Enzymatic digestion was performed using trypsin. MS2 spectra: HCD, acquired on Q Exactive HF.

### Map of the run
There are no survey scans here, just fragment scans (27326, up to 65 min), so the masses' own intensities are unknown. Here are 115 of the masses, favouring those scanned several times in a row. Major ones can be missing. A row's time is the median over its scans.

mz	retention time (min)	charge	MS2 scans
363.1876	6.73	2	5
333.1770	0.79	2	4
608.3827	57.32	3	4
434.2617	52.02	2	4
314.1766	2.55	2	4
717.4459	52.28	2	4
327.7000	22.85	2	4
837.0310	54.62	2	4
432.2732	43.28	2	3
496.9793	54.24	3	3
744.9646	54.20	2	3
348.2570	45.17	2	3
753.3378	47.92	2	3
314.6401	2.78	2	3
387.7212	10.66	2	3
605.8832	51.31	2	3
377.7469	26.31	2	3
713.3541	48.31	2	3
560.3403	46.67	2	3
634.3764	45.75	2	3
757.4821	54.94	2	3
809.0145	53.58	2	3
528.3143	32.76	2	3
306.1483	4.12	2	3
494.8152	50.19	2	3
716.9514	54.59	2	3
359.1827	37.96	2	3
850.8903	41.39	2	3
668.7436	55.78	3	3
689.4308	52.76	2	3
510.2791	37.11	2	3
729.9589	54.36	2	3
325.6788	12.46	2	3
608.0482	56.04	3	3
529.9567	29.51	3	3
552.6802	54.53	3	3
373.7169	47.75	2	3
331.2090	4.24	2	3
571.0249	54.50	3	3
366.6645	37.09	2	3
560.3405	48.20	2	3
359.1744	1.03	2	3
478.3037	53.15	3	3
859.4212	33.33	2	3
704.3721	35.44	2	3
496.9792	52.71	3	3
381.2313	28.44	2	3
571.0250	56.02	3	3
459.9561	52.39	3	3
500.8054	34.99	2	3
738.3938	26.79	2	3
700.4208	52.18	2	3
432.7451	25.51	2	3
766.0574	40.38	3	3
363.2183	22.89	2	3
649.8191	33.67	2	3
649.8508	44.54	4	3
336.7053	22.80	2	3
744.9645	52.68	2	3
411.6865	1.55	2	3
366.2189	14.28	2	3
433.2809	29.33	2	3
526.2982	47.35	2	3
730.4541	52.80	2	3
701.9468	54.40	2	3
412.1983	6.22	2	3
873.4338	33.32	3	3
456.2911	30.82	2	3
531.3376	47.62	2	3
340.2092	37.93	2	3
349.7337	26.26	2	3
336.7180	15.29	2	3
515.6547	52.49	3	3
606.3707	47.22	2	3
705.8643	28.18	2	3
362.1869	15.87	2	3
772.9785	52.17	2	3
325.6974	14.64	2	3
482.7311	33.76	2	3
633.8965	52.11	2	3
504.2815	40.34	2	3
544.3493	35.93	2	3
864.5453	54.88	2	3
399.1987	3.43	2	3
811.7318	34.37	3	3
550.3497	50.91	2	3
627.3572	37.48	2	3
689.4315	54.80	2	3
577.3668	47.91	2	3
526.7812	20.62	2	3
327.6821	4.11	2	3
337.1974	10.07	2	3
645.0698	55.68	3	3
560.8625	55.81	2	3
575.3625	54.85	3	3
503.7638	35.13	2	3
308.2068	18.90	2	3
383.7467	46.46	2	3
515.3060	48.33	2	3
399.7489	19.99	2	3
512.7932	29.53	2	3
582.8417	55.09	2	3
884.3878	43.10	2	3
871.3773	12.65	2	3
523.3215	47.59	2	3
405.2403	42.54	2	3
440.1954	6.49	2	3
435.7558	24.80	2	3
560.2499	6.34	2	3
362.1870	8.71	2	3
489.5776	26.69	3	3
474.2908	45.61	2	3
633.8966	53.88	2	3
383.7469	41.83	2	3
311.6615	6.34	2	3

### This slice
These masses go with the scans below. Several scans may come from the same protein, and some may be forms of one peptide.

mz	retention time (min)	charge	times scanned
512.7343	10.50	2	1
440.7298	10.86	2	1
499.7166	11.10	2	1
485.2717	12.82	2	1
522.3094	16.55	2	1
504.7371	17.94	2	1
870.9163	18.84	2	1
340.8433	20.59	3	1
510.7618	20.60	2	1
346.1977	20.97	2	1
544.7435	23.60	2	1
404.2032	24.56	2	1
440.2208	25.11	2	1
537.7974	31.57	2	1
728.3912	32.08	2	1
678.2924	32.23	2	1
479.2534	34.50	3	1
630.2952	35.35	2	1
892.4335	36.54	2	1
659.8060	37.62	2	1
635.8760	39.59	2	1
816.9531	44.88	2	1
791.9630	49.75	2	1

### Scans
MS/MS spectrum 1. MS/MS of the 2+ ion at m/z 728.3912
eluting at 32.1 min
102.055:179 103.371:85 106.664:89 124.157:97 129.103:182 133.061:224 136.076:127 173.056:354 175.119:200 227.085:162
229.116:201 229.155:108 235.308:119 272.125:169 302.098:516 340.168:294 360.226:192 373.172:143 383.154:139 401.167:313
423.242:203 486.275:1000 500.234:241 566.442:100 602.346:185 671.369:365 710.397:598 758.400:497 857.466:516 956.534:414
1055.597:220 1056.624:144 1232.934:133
Peaks accounted for:
y4: 360.226
y7 +PDV: 671.369
y8 +S: 758.400
y9 +V: 857.466
y10 +V: 956.534
y11 +V: 1055.597
b2 +GD: 173.056
b3 +E: 302.098
b4 +V: 401.167
b5 +V: 500.234
y1-H2O: 129.103
y2-NH3: 229.155
b4-H2O: 383.154
a4: 373.172
internal-EV: 229.116
internal-DVG: 272.125
immonium E: 102.055
Candidate sequences: {"GDEVVVVSPDVGGVK": 0.99}

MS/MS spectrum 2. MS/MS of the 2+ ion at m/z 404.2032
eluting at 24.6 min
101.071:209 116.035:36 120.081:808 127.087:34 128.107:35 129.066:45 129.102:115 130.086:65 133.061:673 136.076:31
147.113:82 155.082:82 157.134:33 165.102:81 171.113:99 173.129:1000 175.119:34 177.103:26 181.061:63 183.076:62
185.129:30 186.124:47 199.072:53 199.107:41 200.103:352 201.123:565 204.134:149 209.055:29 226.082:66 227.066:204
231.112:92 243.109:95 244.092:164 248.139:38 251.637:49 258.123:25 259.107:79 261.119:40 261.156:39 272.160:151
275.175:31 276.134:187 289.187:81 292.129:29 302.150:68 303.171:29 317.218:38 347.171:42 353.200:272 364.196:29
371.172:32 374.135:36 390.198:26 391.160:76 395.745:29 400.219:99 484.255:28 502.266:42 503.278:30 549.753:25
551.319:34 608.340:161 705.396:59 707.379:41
Peaks accounted for:
y1 +N: 133.061
y2 +Q: 261.119
b2 +SL: 201.123
b3 +A: 272.160
b4 +Q: 400.219
y1-NH3: 116.035
y2-H2O: 243.109
y2-NH3: 244.092
y3-NH3: 391.160
a2: 173.129
internal-LA-CO: 157.134
internal-LA: 185.129
internal-AQ: 200.103
internal-QF-CO: 248.139
internal-QF: 276.134
internal-AQF: 347.171
immonium Q: 101.071
immonium F: 120.081
Candidate sequences: {"SLAQFQN": 0.95}

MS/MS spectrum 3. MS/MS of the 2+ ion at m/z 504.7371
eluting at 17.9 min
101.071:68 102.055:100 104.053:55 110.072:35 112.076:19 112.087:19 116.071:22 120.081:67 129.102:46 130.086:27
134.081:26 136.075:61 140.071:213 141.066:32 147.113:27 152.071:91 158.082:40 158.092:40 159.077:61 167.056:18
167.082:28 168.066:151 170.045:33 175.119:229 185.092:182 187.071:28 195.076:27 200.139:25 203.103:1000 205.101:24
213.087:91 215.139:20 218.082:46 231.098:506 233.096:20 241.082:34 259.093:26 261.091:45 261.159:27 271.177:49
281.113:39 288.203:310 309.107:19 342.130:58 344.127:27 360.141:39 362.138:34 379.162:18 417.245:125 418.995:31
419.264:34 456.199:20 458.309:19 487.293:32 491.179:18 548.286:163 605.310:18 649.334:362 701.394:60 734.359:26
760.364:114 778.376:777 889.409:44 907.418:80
Peaks accounted for:
y1 +R: 175.119
y2 +I: 288.203
y3 +E: 417.245
y4 +M: 548.286
y5 +T: 649.334
y6 +E: 778.376
y7 +E: 907.418
b2 +TE: 231.098
b3 +E: 360.141
y1-NH3: 158.092
y2-NH3: 271.177
y6-H2O: 760.364
y7-H2O: 889.409
b2-H2O: 213.087
b3-H2O: 342.130
a2: 203.103
internal-TM-CO: 205.101
internal-TM: 233.096
internal-EE-H2O: 241.082
internal-EE: 259.093
internal-ME: 261.091
internal-ETM-H2O: 344.127
internal-ETM: 362.138
internal-EETM: 491.179
immonium E: 102.055
immonium M: 104.053
immonium R-NH3: 112.087
Candidate sequences: {"TEETMEIR": 0.99}

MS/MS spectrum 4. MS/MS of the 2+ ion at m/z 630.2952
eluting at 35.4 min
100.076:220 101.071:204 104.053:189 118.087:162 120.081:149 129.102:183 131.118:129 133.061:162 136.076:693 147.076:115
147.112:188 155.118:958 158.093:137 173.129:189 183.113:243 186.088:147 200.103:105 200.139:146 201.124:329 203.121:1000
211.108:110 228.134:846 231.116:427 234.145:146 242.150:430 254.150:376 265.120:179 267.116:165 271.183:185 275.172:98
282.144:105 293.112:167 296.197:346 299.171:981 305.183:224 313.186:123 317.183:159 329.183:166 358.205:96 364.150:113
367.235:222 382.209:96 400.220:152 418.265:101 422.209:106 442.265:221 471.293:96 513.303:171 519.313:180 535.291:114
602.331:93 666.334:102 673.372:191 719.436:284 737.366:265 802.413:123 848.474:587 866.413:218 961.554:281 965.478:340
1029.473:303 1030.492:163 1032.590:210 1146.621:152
Peaks accounted for:
y1 +K: 147.112
y3 +GA: 275.172
y4 +M(ox): 422.209
y5 +L: 535.291
y6 +M: 666.334
y7 +A: 737.366
y8 +E: 866.413
y9 +Y: 1029.473
b2 +VM: 231.116
y1-H2O: 129.102
y2-H2O: 200.139
y2-NH3: 201.124
y5-CH4SO: 471.293
y6-CH4SO: 602.331
y7-CH4SO: 673.372
y8-CH4SO: 802.413
y9-CH4SO: 965.478
a2: 203.121
internal-YEA: 364.150
immonium M: 104.053
immonium Y: 136.076
Candidate sequences: {"VMYEAMLM(ox)GAK": 0.99}

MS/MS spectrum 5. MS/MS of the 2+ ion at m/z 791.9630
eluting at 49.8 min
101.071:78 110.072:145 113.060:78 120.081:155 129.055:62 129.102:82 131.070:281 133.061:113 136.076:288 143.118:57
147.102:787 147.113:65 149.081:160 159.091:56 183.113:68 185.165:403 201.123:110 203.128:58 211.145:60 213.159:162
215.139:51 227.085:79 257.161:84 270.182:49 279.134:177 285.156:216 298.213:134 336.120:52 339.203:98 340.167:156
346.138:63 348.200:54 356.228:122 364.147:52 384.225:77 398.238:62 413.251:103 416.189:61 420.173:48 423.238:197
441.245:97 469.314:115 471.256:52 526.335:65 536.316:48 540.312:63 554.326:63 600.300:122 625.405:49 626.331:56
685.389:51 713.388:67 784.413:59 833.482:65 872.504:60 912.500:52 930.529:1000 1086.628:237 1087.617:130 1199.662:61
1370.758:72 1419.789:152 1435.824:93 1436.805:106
Peaks accounted for:
y1 +K: 147.113
y7: 833.482
y8 +P: 930.529
y10 +GV: 1086.628
y14: 1370.758
b2 +LV: 213.159
b3 +G: 270.182
b5 +GG: 384.225
b7 +IG: 554.326
b15: 1436.805
y1-H2O: 129.102
y2-NH3: 201.123
b7-H2O: 536.316
a2: 185.165
a5: 356.228
a7: 526.335
internal-GGGI: 285.156
internal-PPLY: 471.256
internal-PPLYE: 600.300
internal-PPLYEL: 713.388
immonium Y: 136.076
Candidate sequences: {"LVGGGIGVPPLYELAK": 0.99}

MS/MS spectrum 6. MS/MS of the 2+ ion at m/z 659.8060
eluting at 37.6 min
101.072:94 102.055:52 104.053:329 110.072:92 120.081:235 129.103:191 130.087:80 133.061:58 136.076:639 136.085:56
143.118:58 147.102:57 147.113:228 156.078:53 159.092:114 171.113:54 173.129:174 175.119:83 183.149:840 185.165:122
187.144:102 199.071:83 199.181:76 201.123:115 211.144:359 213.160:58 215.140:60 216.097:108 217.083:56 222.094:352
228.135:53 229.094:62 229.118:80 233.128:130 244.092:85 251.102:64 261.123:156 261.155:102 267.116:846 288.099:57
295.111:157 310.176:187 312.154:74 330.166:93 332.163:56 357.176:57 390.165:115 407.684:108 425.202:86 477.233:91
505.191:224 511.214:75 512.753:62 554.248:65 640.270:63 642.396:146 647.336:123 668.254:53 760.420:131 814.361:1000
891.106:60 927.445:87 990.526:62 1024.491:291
Peaks accounted for:
y1 +K: 147.113
y2 +Y: 310.176
y3 +D: 425.202
y4 +E: 554.248
y6 +PY: 814.361
y6^2: 407.684
y7 +L: 927.445
y8 +P: 1024.491
y8^2: 512.753
b2 +MY: 295.111
y1-H2O: 129.103
y1-NH3: 130.087
a2: 267.116
internal-PL-CO: 183.149
internal-PL: 211.144
internal-YP-CO: 233.128
internal-YP: 261.123
internal-PYE: 390.165
internal-PYED: 505.191
internal-PYEDY: 668.254
immonium E: 102.055
immonium M: 104.053
immonium Y: 136.076
Candidate sequences: {"MYPLPYEDYK": 0.99}

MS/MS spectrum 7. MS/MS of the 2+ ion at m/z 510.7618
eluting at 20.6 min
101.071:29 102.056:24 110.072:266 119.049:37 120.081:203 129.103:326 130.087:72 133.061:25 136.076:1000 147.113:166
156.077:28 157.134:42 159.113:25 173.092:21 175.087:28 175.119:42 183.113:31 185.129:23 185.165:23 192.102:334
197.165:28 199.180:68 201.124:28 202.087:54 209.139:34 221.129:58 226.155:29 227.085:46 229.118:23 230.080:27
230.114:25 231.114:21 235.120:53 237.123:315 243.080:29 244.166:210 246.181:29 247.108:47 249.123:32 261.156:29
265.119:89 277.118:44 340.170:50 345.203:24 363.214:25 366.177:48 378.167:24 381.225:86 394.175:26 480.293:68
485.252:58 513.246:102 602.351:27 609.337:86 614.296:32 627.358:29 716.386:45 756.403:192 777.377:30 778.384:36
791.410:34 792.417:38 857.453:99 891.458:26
Peaks accounted for:
y1 +K: 147.113
y2 +P: 244.166
y3 +H: 381.225
y4 +V: 480.293
y5 +E: 609.337
y6 +F: 756.403
y7 +T: 857.453
b2 +YT: 265.119
y1-H2O: 129.103
y1-NH3: 130.087
y2-H2O: 226.155
y3-H2O: 363.214
b2-H2O: 247.108
b3-H2O: 394.175
a2: 237.123
internal-EV-CO: 201.124
internal-TF-CO: 221.129
internal-EV: 229.118
internal-TF-H2O: 231.114
internal-HP: 235.120
internal-TF: 249.123
internal-FE: 277.118
internal-EVH: 366.177
internal-TFE: 378.167
internal-FEVH: 513.246
immonium E: 102.056
immonium H: 110.072
immonium F: 120.081
immonium Y: 136.076
Candidate sequences: {"YTFEVHPK": 0.99}

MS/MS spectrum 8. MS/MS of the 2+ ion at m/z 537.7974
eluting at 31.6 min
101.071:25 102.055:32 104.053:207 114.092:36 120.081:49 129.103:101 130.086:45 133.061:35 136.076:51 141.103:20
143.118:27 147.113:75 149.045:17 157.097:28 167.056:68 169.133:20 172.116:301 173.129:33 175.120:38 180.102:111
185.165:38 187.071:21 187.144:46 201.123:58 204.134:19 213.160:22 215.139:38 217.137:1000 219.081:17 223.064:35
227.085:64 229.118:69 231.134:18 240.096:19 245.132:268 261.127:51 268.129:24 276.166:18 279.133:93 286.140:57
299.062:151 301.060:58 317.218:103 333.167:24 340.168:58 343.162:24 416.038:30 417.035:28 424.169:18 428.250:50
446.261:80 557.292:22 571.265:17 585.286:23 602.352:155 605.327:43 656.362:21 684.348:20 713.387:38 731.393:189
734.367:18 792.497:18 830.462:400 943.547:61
Peaks accounted for:
y1 +K: 147.113
y3 +GI: 317.218
y4 +E: 446.261
y6 +GV: 602.352
y7 +E: 731.393
y8 +V: 830.462
y9 +I: 943.547
b2 +MI: 245.132
y1-H2O: 129.103
y1-NH3: 130.086
y4-H2O: 428.250
y7-H2O: 713.387
a2: 217.137
internal-GV: 157.097
internal-IV-CO: 185.165
internal-EG: 187.071
internal-VE-CO: 201.123
internal-IV: 213.160
internal-VE: 229.118
internal-VEG-H2O: 268.129
internal-VEG: 286.140
internal-GVEG: 343.162
immonium E: 102.055
immonium M: 104.053
Candidate sequences: {"MIVEGVEGIK": 0.99}

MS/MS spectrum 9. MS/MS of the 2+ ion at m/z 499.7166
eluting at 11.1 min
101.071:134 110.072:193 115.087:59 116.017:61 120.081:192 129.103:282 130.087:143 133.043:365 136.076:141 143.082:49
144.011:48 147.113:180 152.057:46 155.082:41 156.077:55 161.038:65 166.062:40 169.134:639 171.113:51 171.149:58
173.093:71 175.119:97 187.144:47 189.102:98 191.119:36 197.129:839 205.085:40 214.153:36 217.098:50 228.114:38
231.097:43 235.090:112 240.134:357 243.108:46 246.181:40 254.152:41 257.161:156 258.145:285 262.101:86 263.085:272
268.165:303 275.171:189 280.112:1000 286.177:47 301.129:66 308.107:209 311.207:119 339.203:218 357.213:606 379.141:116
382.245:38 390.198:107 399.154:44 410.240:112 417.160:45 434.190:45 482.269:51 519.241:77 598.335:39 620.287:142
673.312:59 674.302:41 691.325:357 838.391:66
Peaks accounted for:
y1 +K: 147.113
y2 +Q: 275.171
y3 +D: 390.198
y4 +E: 519.241
y5 +T: 620.287
y6 +A: 691.325
y7 +F: 838.391
b2 +C(cam)F: 308.107
b3 +A: 379.141
y1-H2O: 129.103
y1-NH3: 130.087
y2-H2O: 257.161
y2-NH3: 258.145
y6-H2O: 673.312
y6-NH3: 674.302
a1: 133.043
a2: 280.112
internal-ATED: 417.160
immonium Q: 101.071
immonium F: 120.081
Candidate sequences: {"C(cam)FATEDQK": 0.99}

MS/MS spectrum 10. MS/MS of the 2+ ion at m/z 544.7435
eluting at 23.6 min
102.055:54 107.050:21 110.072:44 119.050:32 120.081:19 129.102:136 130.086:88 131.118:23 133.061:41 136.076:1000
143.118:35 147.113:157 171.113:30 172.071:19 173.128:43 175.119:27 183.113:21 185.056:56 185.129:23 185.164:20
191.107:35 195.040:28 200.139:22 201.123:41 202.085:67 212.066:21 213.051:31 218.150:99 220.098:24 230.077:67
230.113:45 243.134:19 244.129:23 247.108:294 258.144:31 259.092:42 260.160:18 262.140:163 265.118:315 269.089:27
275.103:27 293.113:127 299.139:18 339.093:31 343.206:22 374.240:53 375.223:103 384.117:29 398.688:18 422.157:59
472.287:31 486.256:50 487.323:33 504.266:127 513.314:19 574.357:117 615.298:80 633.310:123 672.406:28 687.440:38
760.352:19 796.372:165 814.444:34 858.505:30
Peaks accounted for:
y1 +K: 147.113
y2 +D: 262.140
y3 +L: 375.223
y4 +E: 504.266
y5 +E: 633.310
y6 +Y: 796.372
y6^2: 398.688
b2 +EY: 293.113
y1-H2O: 129.102
y1-NH3: 130.086
y2-H2O: 244.129
y4-H2O: 486.256
y5-H2O: 615.298
b2-H2O: 275.103
a1: 102.055
a2: 265.118
internal-EL: 243.134
internal-EE: 259.092
internal-YEE: 422.157
immonium Y: 136.076
Candidate sequences: {"EYYEELDK": 0.99}
Probably mixed in: DNGNISLGVAK, 2+, precursor 544.29. Ions: y2 218.150, b2 230.077, y4 374.240, y5 487.323, y6 574.357, y7 687.440, y9 858.505

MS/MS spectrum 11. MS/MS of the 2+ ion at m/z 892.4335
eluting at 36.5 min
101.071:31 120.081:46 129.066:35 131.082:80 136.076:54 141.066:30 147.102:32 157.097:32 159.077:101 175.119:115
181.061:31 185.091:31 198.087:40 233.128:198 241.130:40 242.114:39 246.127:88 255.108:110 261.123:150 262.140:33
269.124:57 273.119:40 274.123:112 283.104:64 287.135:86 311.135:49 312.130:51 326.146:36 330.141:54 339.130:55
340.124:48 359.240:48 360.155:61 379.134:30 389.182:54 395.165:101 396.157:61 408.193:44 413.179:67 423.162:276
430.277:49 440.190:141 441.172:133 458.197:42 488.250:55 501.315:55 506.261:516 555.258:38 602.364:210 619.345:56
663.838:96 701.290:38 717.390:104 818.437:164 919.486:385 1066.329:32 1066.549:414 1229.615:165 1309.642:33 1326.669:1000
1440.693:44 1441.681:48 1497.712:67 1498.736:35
Peaks accounted for:
y1 +R: 175.119
y3 +AL: 359.240
y4 +A: 430.277
y5 +A: 501.315
y6 +T: 602.364
y7 +D: 717.390
y8 +T: 818.437
y9 +T: 919.486
y10 +F: 1066.549
y11 +Y: 1229.615
y12 +P: 1326.669
y12^2: 663.838
b2 +GA: 129.066
b4 +GT: 287.135
b6 +GN: 458.197
b7 +P: 555.258
y12-NH3: 1309.642
b4-H2O: 269.124
b5-H2O: 326.146
b6-H2O: 440.190
b6-NH3: 441.172
b8-NH3: 701.290
a2: 101.071
internal-GT-CO: 131.082
internal-GT-H2O: 141.066
internal-GT: 159.077
internal-PY-CO: 233.128
internal-TGN-H2O: 255.108
internal-PY: 261.123
internal-TGN: 273.119
internal-GTGN: 330.141
internal-PYF: 408.193
immonium F: 120.081
immonium Y: 136.076
Candidate sequences: {"GAGTGNPYFTTDTAAALR": 0.99}

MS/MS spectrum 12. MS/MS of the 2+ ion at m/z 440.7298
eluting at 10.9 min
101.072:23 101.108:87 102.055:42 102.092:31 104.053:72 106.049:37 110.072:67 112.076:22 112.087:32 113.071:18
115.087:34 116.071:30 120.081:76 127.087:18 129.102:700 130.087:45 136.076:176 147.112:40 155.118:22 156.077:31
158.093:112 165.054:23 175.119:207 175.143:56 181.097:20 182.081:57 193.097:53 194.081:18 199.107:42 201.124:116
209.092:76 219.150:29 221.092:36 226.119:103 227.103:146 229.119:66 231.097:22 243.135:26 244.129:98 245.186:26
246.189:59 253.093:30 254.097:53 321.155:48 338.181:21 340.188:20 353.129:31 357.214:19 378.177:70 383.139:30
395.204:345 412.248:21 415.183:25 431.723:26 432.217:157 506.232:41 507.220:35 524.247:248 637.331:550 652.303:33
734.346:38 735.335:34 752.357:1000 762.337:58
Peaks accounted for:
y1 +R: 175.119
y2 +Y: 338.181
y3 +G: 395.204
y4 +E: 524.247
y5 +L: 637.331
y6 +D: 752.357
b2 +KD: 244.129
b3 +L: 357.214
y1-NH3: 158.093
y2-NH3: 321.155
y3-NH3: 378.177
y4-H2O: 506.232
y4-NH3: 507.220
y6-H2O: 734.346
y6-NH3: 735.335
b2-H2O: 226.119
b2-NH3: 227.103
b3-NH3: 340.188
a1: 101.108
precursor-H2O^2: 431.723
precursor-NH3^2: 432.217
internal-GY-CO: 193.097
internal-DL-CO: 201.124
internal-GY: 221.092
internal-DL: 229.119
internal-LE: 243.135
internal-DLEG: 415.183
immonium E: 102.055
immonium R-NH3: 112.087
immonium Y: 136.076
Candidate sequences: {"KDLEGYR": 0.99}

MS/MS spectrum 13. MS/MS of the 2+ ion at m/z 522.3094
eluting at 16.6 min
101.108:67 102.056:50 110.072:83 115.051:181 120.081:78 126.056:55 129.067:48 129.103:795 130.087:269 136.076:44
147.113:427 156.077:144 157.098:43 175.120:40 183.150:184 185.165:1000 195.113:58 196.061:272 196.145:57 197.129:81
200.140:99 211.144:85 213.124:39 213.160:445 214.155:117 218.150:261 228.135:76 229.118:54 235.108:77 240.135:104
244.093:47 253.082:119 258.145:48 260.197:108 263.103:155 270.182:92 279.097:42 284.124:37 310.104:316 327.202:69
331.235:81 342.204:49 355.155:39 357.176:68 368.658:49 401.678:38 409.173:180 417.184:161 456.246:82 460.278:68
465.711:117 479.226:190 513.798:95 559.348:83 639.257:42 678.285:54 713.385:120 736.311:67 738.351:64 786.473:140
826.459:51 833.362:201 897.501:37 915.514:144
Peaks accounted for:
y1 +K: 147.113
y2 +A: 218.150
y3 +I: 331.235
y4 +E: 460.278
y5 +V: 559.348
y7 +NI: 786.473
y8 +E: 915.514
b2 +KE: 258.145
b6: 713.385
b8 +IA: 897.501
y1-H2O: 129.103
y1-NH3: 130.087
y2-H2O: 200.140
b2-H2O: 240.135
a1: 101.108
precursor-NH3^2: 513.798
internal-NIV: 327.202
internal-IVE: 342.204
internal-ENI: 357.176
internal-ENIV: 456.246
immonium E: 102.056
Candidate sequences: {"KENIVEIAK": 0.99}

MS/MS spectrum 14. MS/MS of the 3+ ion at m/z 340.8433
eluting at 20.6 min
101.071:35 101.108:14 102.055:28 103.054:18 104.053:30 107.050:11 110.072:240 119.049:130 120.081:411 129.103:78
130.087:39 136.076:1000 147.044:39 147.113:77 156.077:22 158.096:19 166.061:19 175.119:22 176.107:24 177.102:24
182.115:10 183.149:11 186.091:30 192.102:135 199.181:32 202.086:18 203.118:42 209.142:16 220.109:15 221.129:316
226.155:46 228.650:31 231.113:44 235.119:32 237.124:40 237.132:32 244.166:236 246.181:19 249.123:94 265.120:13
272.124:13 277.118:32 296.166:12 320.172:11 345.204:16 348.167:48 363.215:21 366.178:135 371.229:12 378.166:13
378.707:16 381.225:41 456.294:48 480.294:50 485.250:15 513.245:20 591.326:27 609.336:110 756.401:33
Same neutral mass as scan 7, at another charge and at about the same time. Recurring here: scan 7's b2, y1, y2, y3, y4, y5 and y6.
Peaks accounted for:
y1 +K: 147.113
y2 +P: 244.166
y3 +H: 381.225
y4 +V: 480.294
y5 +E: 609.336
y6 +F: 756.401
y6^2: 378.707
b2 +YT: 265.120
y1-H2O: 129.103
y1-NH3: 130.087
y2-H2O: 226.155
y3-H2O: 363.215
y5-H2O: 591.326
y5-H2O^2: 296.166
a2: 237.124
internal-TF-CO: 221.129
internal-TF-H2O: 231.113
internal-HP: 235.119
internal-TF: 249.123
internal-FE: 277.118
internal-EVH-H2O: 348.167
internal-EVH: 366.178
internal-TFE: 378.166
internal-FEVH: 513.245
immonium K: 101.108
immonium E: 102.055
immonium H: 110.072
immonium F: 120.081
immonium Y: 136.076
Candidate sequences: {"YTFEVHPK": 0.99}

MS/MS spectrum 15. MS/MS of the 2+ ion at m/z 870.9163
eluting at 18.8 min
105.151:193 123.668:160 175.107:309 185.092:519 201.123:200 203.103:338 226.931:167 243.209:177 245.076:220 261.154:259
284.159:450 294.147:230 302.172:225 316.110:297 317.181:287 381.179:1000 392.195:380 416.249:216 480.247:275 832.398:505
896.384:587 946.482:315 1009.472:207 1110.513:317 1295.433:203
Peaks accounted for:
y2 +M(ox)K: 294.147
y3 +S: 381.179
y4 +V: 480.247
y8: 896.384
y9 +I: 1009.472
y10 +T: 1110.513
b2 +TT: 203.103
b3 +V: 302.172
y3-CH4SO: 317.181
y4-CH4SO: 416.249
y8-CH4SO: 832.398
b2-H2O: 185.092
b3-H2O: 284.159
a2: 175.107
internal-TV: 201.123
Candidate sequences: {"TTVTNNTIC(cam)GQAVSM(ox)K": 0.99}

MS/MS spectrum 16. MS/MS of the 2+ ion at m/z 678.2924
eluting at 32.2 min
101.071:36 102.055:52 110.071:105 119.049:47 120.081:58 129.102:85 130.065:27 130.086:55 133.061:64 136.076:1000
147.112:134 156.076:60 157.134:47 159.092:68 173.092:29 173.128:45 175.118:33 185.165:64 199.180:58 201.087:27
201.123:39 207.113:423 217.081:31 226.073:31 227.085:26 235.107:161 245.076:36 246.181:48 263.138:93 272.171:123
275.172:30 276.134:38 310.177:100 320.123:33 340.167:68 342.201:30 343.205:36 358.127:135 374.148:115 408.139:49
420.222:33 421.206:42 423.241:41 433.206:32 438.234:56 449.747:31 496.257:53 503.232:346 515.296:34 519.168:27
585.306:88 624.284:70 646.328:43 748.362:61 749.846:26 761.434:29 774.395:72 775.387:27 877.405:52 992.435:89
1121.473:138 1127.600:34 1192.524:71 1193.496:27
Peaks accounted for:
y1 +K: 147.112
y2 +Y: 310.177
y3 +Q: 438.234
y4 +F: 585.306
y5 +Y: 748.362
y6 +E: 877.405
y7 +D: 992.435
y8 +E: 1121.473
y9 +A: 1192.524
b2 +YA: 235.107
y1-H2O: 129.102
y1-NH3: 130.086
y3-H2O: 420.222
y3-NH3: 421.206
a2: 207.113
internal-AE-CO: 173.092
internal-AE: 201.087
internal-ED-CO: 217.081
internal-ED: 245.076
internal-FQ: 276.134
internal-DEY: 408.139
immonium Q: 101.071
immonium E: 102.055
immonium F: 120.081
immonium Y: 136.076
Candidate sequences: {"YAEDEYFQYK": 0.99}

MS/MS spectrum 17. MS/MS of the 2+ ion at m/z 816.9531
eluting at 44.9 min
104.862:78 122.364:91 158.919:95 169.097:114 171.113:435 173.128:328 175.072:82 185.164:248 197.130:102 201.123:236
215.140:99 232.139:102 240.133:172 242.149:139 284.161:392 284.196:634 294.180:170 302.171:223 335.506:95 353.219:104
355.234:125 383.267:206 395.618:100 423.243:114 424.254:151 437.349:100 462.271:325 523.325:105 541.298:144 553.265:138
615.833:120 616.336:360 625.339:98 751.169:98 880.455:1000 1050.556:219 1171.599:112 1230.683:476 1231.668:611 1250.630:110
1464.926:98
Peaks accounted for:
y2 +FK: 294.180
y4 +PA: 462.271
y5 +Y: 625.339
y8 +PGT: 880.455
y10 +GI: 1050.556
y12 +AE: 1250.630
b2 +AV: 171.113
b3 +I: 284.196
b4 +V: 383.267
Candidate sequences: {"AVIVAEGIPGTYPAFK": 0.99}

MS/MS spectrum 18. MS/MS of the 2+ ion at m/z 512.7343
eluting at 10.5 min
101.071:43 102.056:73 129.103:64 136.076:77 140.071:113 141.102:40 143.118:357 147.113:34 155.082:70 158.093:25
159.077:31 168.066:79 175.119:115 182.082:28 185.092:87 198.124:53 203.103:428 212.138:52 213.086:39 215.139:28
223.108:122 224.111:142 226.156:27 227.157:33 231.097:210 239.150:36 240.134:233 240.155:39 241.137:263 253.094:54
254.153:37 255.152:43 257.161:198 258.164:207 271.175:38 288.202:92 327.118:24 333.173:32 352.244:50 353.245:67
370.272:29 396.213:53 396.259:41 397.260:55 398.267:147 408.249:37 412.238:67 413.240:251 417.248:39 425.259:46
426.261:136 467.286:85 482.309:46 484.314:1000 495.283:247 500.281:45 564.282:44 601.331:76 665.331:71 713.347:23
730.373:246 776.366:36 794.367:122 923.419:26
Relative to scan 3, this peptide measures about 15.99 Da heavier. The peaks in common include scan 3's b2, y1, y2 and y3. Moved by the same mass: scan 3's y4 to 564.282, y5 to 665.331, y6 to 794.367, y7 to 923.419.
Peaks accounted for:
y1 +R: 175.119
y2 +I: 288.202
y3 +E: 417.248
y4 +M(ox): 564.282
y5 +T: 665.331
y5^2: 333.173
y6 +E: 794.367
y7 +E: 923.419
b2 +TE: 231.097
y1-NH3: 158.093
y2-NH3: 271.175
y4-CH4SO: 500.281
y5-CH4SO: 601.331
y6-CH4SO: 730.373
y6-H2O: 776.366
b2-H2O: 213.086
a2: 203.103
immonium E: 102.056
Candidate sequences: {"TEETM(ox)EIR": 0.99}

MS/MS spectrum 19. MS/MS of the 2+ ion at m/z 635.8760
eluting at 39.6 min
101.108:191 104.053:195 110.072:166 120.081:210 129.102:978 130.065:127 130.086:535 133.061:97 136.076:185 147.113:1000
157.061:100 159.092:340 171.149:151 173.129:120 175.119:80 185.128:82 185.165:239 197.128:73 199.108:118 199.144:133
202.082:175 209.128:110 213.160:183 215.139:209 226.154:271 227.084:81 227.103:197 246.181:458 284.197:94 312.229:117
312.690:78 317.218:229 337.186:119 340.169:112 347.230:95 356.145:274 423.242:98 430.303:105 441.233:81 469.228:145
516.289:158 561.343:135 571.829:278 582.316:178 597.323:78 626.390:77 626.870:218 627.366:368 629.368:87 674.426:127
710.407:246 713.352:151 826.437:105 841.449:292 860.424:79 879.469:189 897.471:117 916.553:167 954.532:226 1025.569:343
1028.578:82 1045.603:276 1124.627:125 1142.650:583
Peaks accounted for:
y1 +K: 147.113
y2 +V: 246.181
y3 +A: 317.218
y4 +L: 430.303
y5 +M: 561.343
y6 +L: 674.426
y8 +EL: 916.553
y9 +E: 1045.603
y10 +P: 1142.650
y10^2: 571.829
b2 +KP: 226.154
b5 +EEL: 597.323
b6 +L: 710.407
b7 +M: 841.449
b8 +L: 954.532
b9 +A: 1025.569
y1-H2O: 129.102
y1-NH3: 130.086
y9-NH3: 1028.578
b2-NH3: 209.128
b3-H2O: 337.186
a1: 101.108
precursor-H2O^2: 626.870
precursor-NH3^2: 627.366
internal-LA: 185.128
internal-PE-CO: 199.108
internal-PE: 227.103
internal-LAV: 284.197
internal-PEE: 356.145
internal-PEEL: 469.228
internal-PEELL: 582.316
internal-PEELLM: 713.352
immonium M: 104.053
Candidate sequences: {"KPEELLMLAVK": 0.99}

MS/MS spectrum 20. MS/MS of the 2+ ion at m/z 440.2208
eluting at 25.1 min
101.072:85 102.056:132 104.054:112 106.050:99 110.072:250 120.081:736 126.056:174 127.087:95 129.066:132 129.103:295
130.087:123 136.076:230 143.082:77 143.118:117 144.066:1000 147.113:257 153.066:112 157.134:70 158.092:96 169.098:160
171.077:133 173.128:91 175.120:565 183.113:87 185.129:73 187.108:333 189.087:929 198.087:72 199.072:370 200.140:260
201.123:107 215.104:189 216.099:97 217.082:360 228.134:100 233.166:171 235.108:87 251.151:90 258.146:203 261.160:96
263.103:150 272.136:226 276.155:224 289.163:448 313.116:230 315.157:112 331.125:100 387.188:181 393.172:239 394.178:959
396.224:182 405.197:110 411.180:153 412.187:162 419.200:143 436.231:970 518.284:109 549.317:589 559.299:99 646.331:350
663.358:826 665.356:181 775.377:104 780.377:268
Peaks accounted for:
y1 +R: 175.120
y2 +N: 289.163
y3 +F: 436.231
y4 +L: 549.317
y5 +N: 663.358
b2 +DT: 217.082
b3 +N: 331.125
y1-NH3: 158.092
y2-NH3: 272.136
y5-NH3: 646.331
b2-H2O: 199.072
b3-H2O: 313.116
a2: 189.087
internal-TN-H2O: 198.087
internal-NL-CO: 200.140
internal-TN: 216.099
internal-NL: 228.134
internal-LF-CO: 233.166
internal-LF: 261.160
immonium F: 120.081
Candidate sequences: {"DTNLFNR": 0.98}

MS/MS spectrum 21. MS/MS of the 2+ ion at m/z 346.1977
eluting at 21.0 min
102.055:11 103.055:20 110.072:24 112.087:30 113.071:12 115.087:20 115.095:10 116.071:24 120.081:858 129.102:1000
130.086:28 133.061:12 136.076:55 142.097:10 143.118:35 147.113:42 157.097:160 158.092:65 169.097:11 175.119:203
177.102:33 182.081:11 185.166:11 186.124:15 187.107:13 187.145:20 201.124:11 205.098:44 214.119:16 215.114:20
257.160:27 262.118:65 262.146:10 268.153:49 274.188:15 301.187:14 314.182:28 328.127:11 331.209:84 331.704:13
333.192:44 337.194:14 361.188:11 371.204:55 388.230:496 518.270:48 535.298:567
Peaks accounted for:
y1 +R: 175.119
y2 +V: 274.188
y3 +G: 331.209
y4 +G: 388.230
y5 +F: 535.298
y5^2: 268.153
b2 +GV: 157.097
b4 +FG: 361.188
y1-NH3: 158.092
y2-NH3: 257.160
y3-NH3: 314.182
y4-NH3: 371.204
y5-NH3: 518.270
a2: 129.102
a4: 333.192
precursor-H2O^2: 337.194
internal-FG-CO: 177.102
internal-FG: 205.098
internal-GGV: 214.119
internal-FGG: 262.118
immonium R-NH3: 112.087
immonium F: 120.081
Candidate sequences: {"GVFGGVR": 0.90}

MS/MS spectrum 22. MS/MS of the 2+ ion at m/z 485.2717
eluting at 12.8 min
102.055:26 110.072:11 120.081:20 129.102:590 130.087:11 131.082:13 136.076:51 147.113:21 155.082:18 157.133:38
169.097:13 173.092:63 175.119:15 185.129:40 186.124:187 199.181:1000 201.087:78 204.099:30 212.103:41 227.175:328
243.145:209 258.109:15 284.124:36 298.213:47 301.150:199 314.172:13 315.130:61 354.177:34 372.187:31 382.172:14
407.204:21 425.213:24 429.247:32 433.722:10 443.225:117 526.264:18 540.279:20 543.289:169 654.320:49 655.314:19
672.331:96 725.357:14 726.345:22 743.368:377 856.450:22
Peaks accounted for:
y2 +NA: 204.099
y3 +P: 301.150
y4 +K: 429.247
y6 +GG: 543.289
y7 +E: 672.331
y8 +A: 743.368
y8^2: 372.187
y9 +I: 856.450
b2 +LI: 227.175
b3 +A: 298.213
y3-NH3: 284.124
y6-NH3: 526.264
y7-H2O: 654.320
y8-H2O: 725.357
y8-NH3: 726.345
a2: 199.181
internal-IA-CO: 157.133
internal-AE-CO: 173.092
internal-IA: 185.129
internal-GK: 186.124
internal-AE: 201.087
internal-PN: 212.103
internal-GGK: 243.145
internal-AEG: 258.109
internal-IAE: 314.172
internal-AEGG: 315.130
immonium E: 102.055
Candidate sequences: {"LIAEGGKPNA": 0.99}

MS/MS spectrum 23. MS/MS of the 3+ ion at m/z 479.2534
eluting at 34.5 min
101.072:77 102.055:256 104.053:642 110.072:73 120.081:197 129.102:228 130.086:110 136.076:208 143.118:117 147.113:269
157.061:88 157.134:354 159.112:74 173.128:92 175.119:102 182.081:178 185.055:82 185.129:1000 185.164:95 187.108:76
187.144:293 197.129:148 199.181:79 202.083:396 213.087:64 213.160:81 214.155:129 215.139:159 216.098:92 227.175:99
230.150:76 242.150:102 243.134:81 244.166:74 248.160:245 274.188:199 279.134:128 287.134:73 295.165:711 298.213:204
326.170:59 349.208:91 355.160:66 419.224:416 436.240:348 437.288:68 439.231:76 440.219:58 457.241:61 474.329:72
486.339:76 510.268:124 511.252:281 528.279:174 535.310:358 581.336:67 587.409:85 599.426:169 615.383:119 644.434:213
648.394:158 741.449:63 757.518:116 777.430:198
Peaks accounted for:
y1 +K: 147.113
y2 +T: 248.160
y3 +T: 349.208
y4 +S: 436.240
y5 +V: 535.310
y6 +I: 648.394
y7 +E: 777.430
b2 +QI: 242.150
b4 +TN: 457.241
b5 +A: 528.279
y1-H2O: 129.102
y1-NH3: 130.086
y2-H2O: 230.150
b3-NH3: 326.170
b4-H2O: 439.231
b4-NH3: 440.219
b5-H2O: 510.268
b5-NH3: 511.252
a1: 101.072
a2: 214.155
internal-TNA: 287.134
immonium E: 102.055
immonium M: 104.053
Candidate sequences: {"QITNAMEIVSTTK": 0.99}

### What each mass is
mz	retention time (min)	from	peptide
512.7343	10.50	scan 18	TEETM(ox)EIR
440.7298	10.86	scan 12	KDLEGYR
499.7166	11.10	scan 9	C(cam)FATEDQK
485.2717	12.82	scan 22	LIAEGGKPNA
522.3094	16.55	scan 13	KENIVEIAK
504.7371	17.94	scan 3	TEETMEIR
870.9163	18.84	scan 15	TTVTNNTIC(cam)GQAVSM(ox)K
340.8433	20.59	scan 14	YTFEVHPK
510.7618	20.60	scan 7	YTFEVHPK
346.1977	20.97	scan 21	GVFGGVR
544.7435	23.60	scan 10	EYYEELDK
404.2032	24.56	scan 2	SLAQFQN
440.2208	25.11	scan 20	DTNLFNR
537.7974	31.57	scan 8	MIVEGVEGIK
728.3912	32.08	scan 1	GDEVVVVSPDVGGVK
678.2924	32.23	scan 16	YAEDEYFQYK
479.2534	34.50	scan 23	QITNAMEIVSTTK
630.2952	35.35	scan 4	VMYEAMLM(ox)GAK
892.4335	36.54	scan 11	GAGTGNPYFTTDTAAALR
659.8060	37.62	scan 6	MYPLPYEDYK
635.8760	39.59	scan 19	KPEELLMLAVK
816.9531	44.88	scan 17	AVIVAEGIPGTYPAFK
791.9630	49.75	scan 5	LVGGGIGVPPLYELAK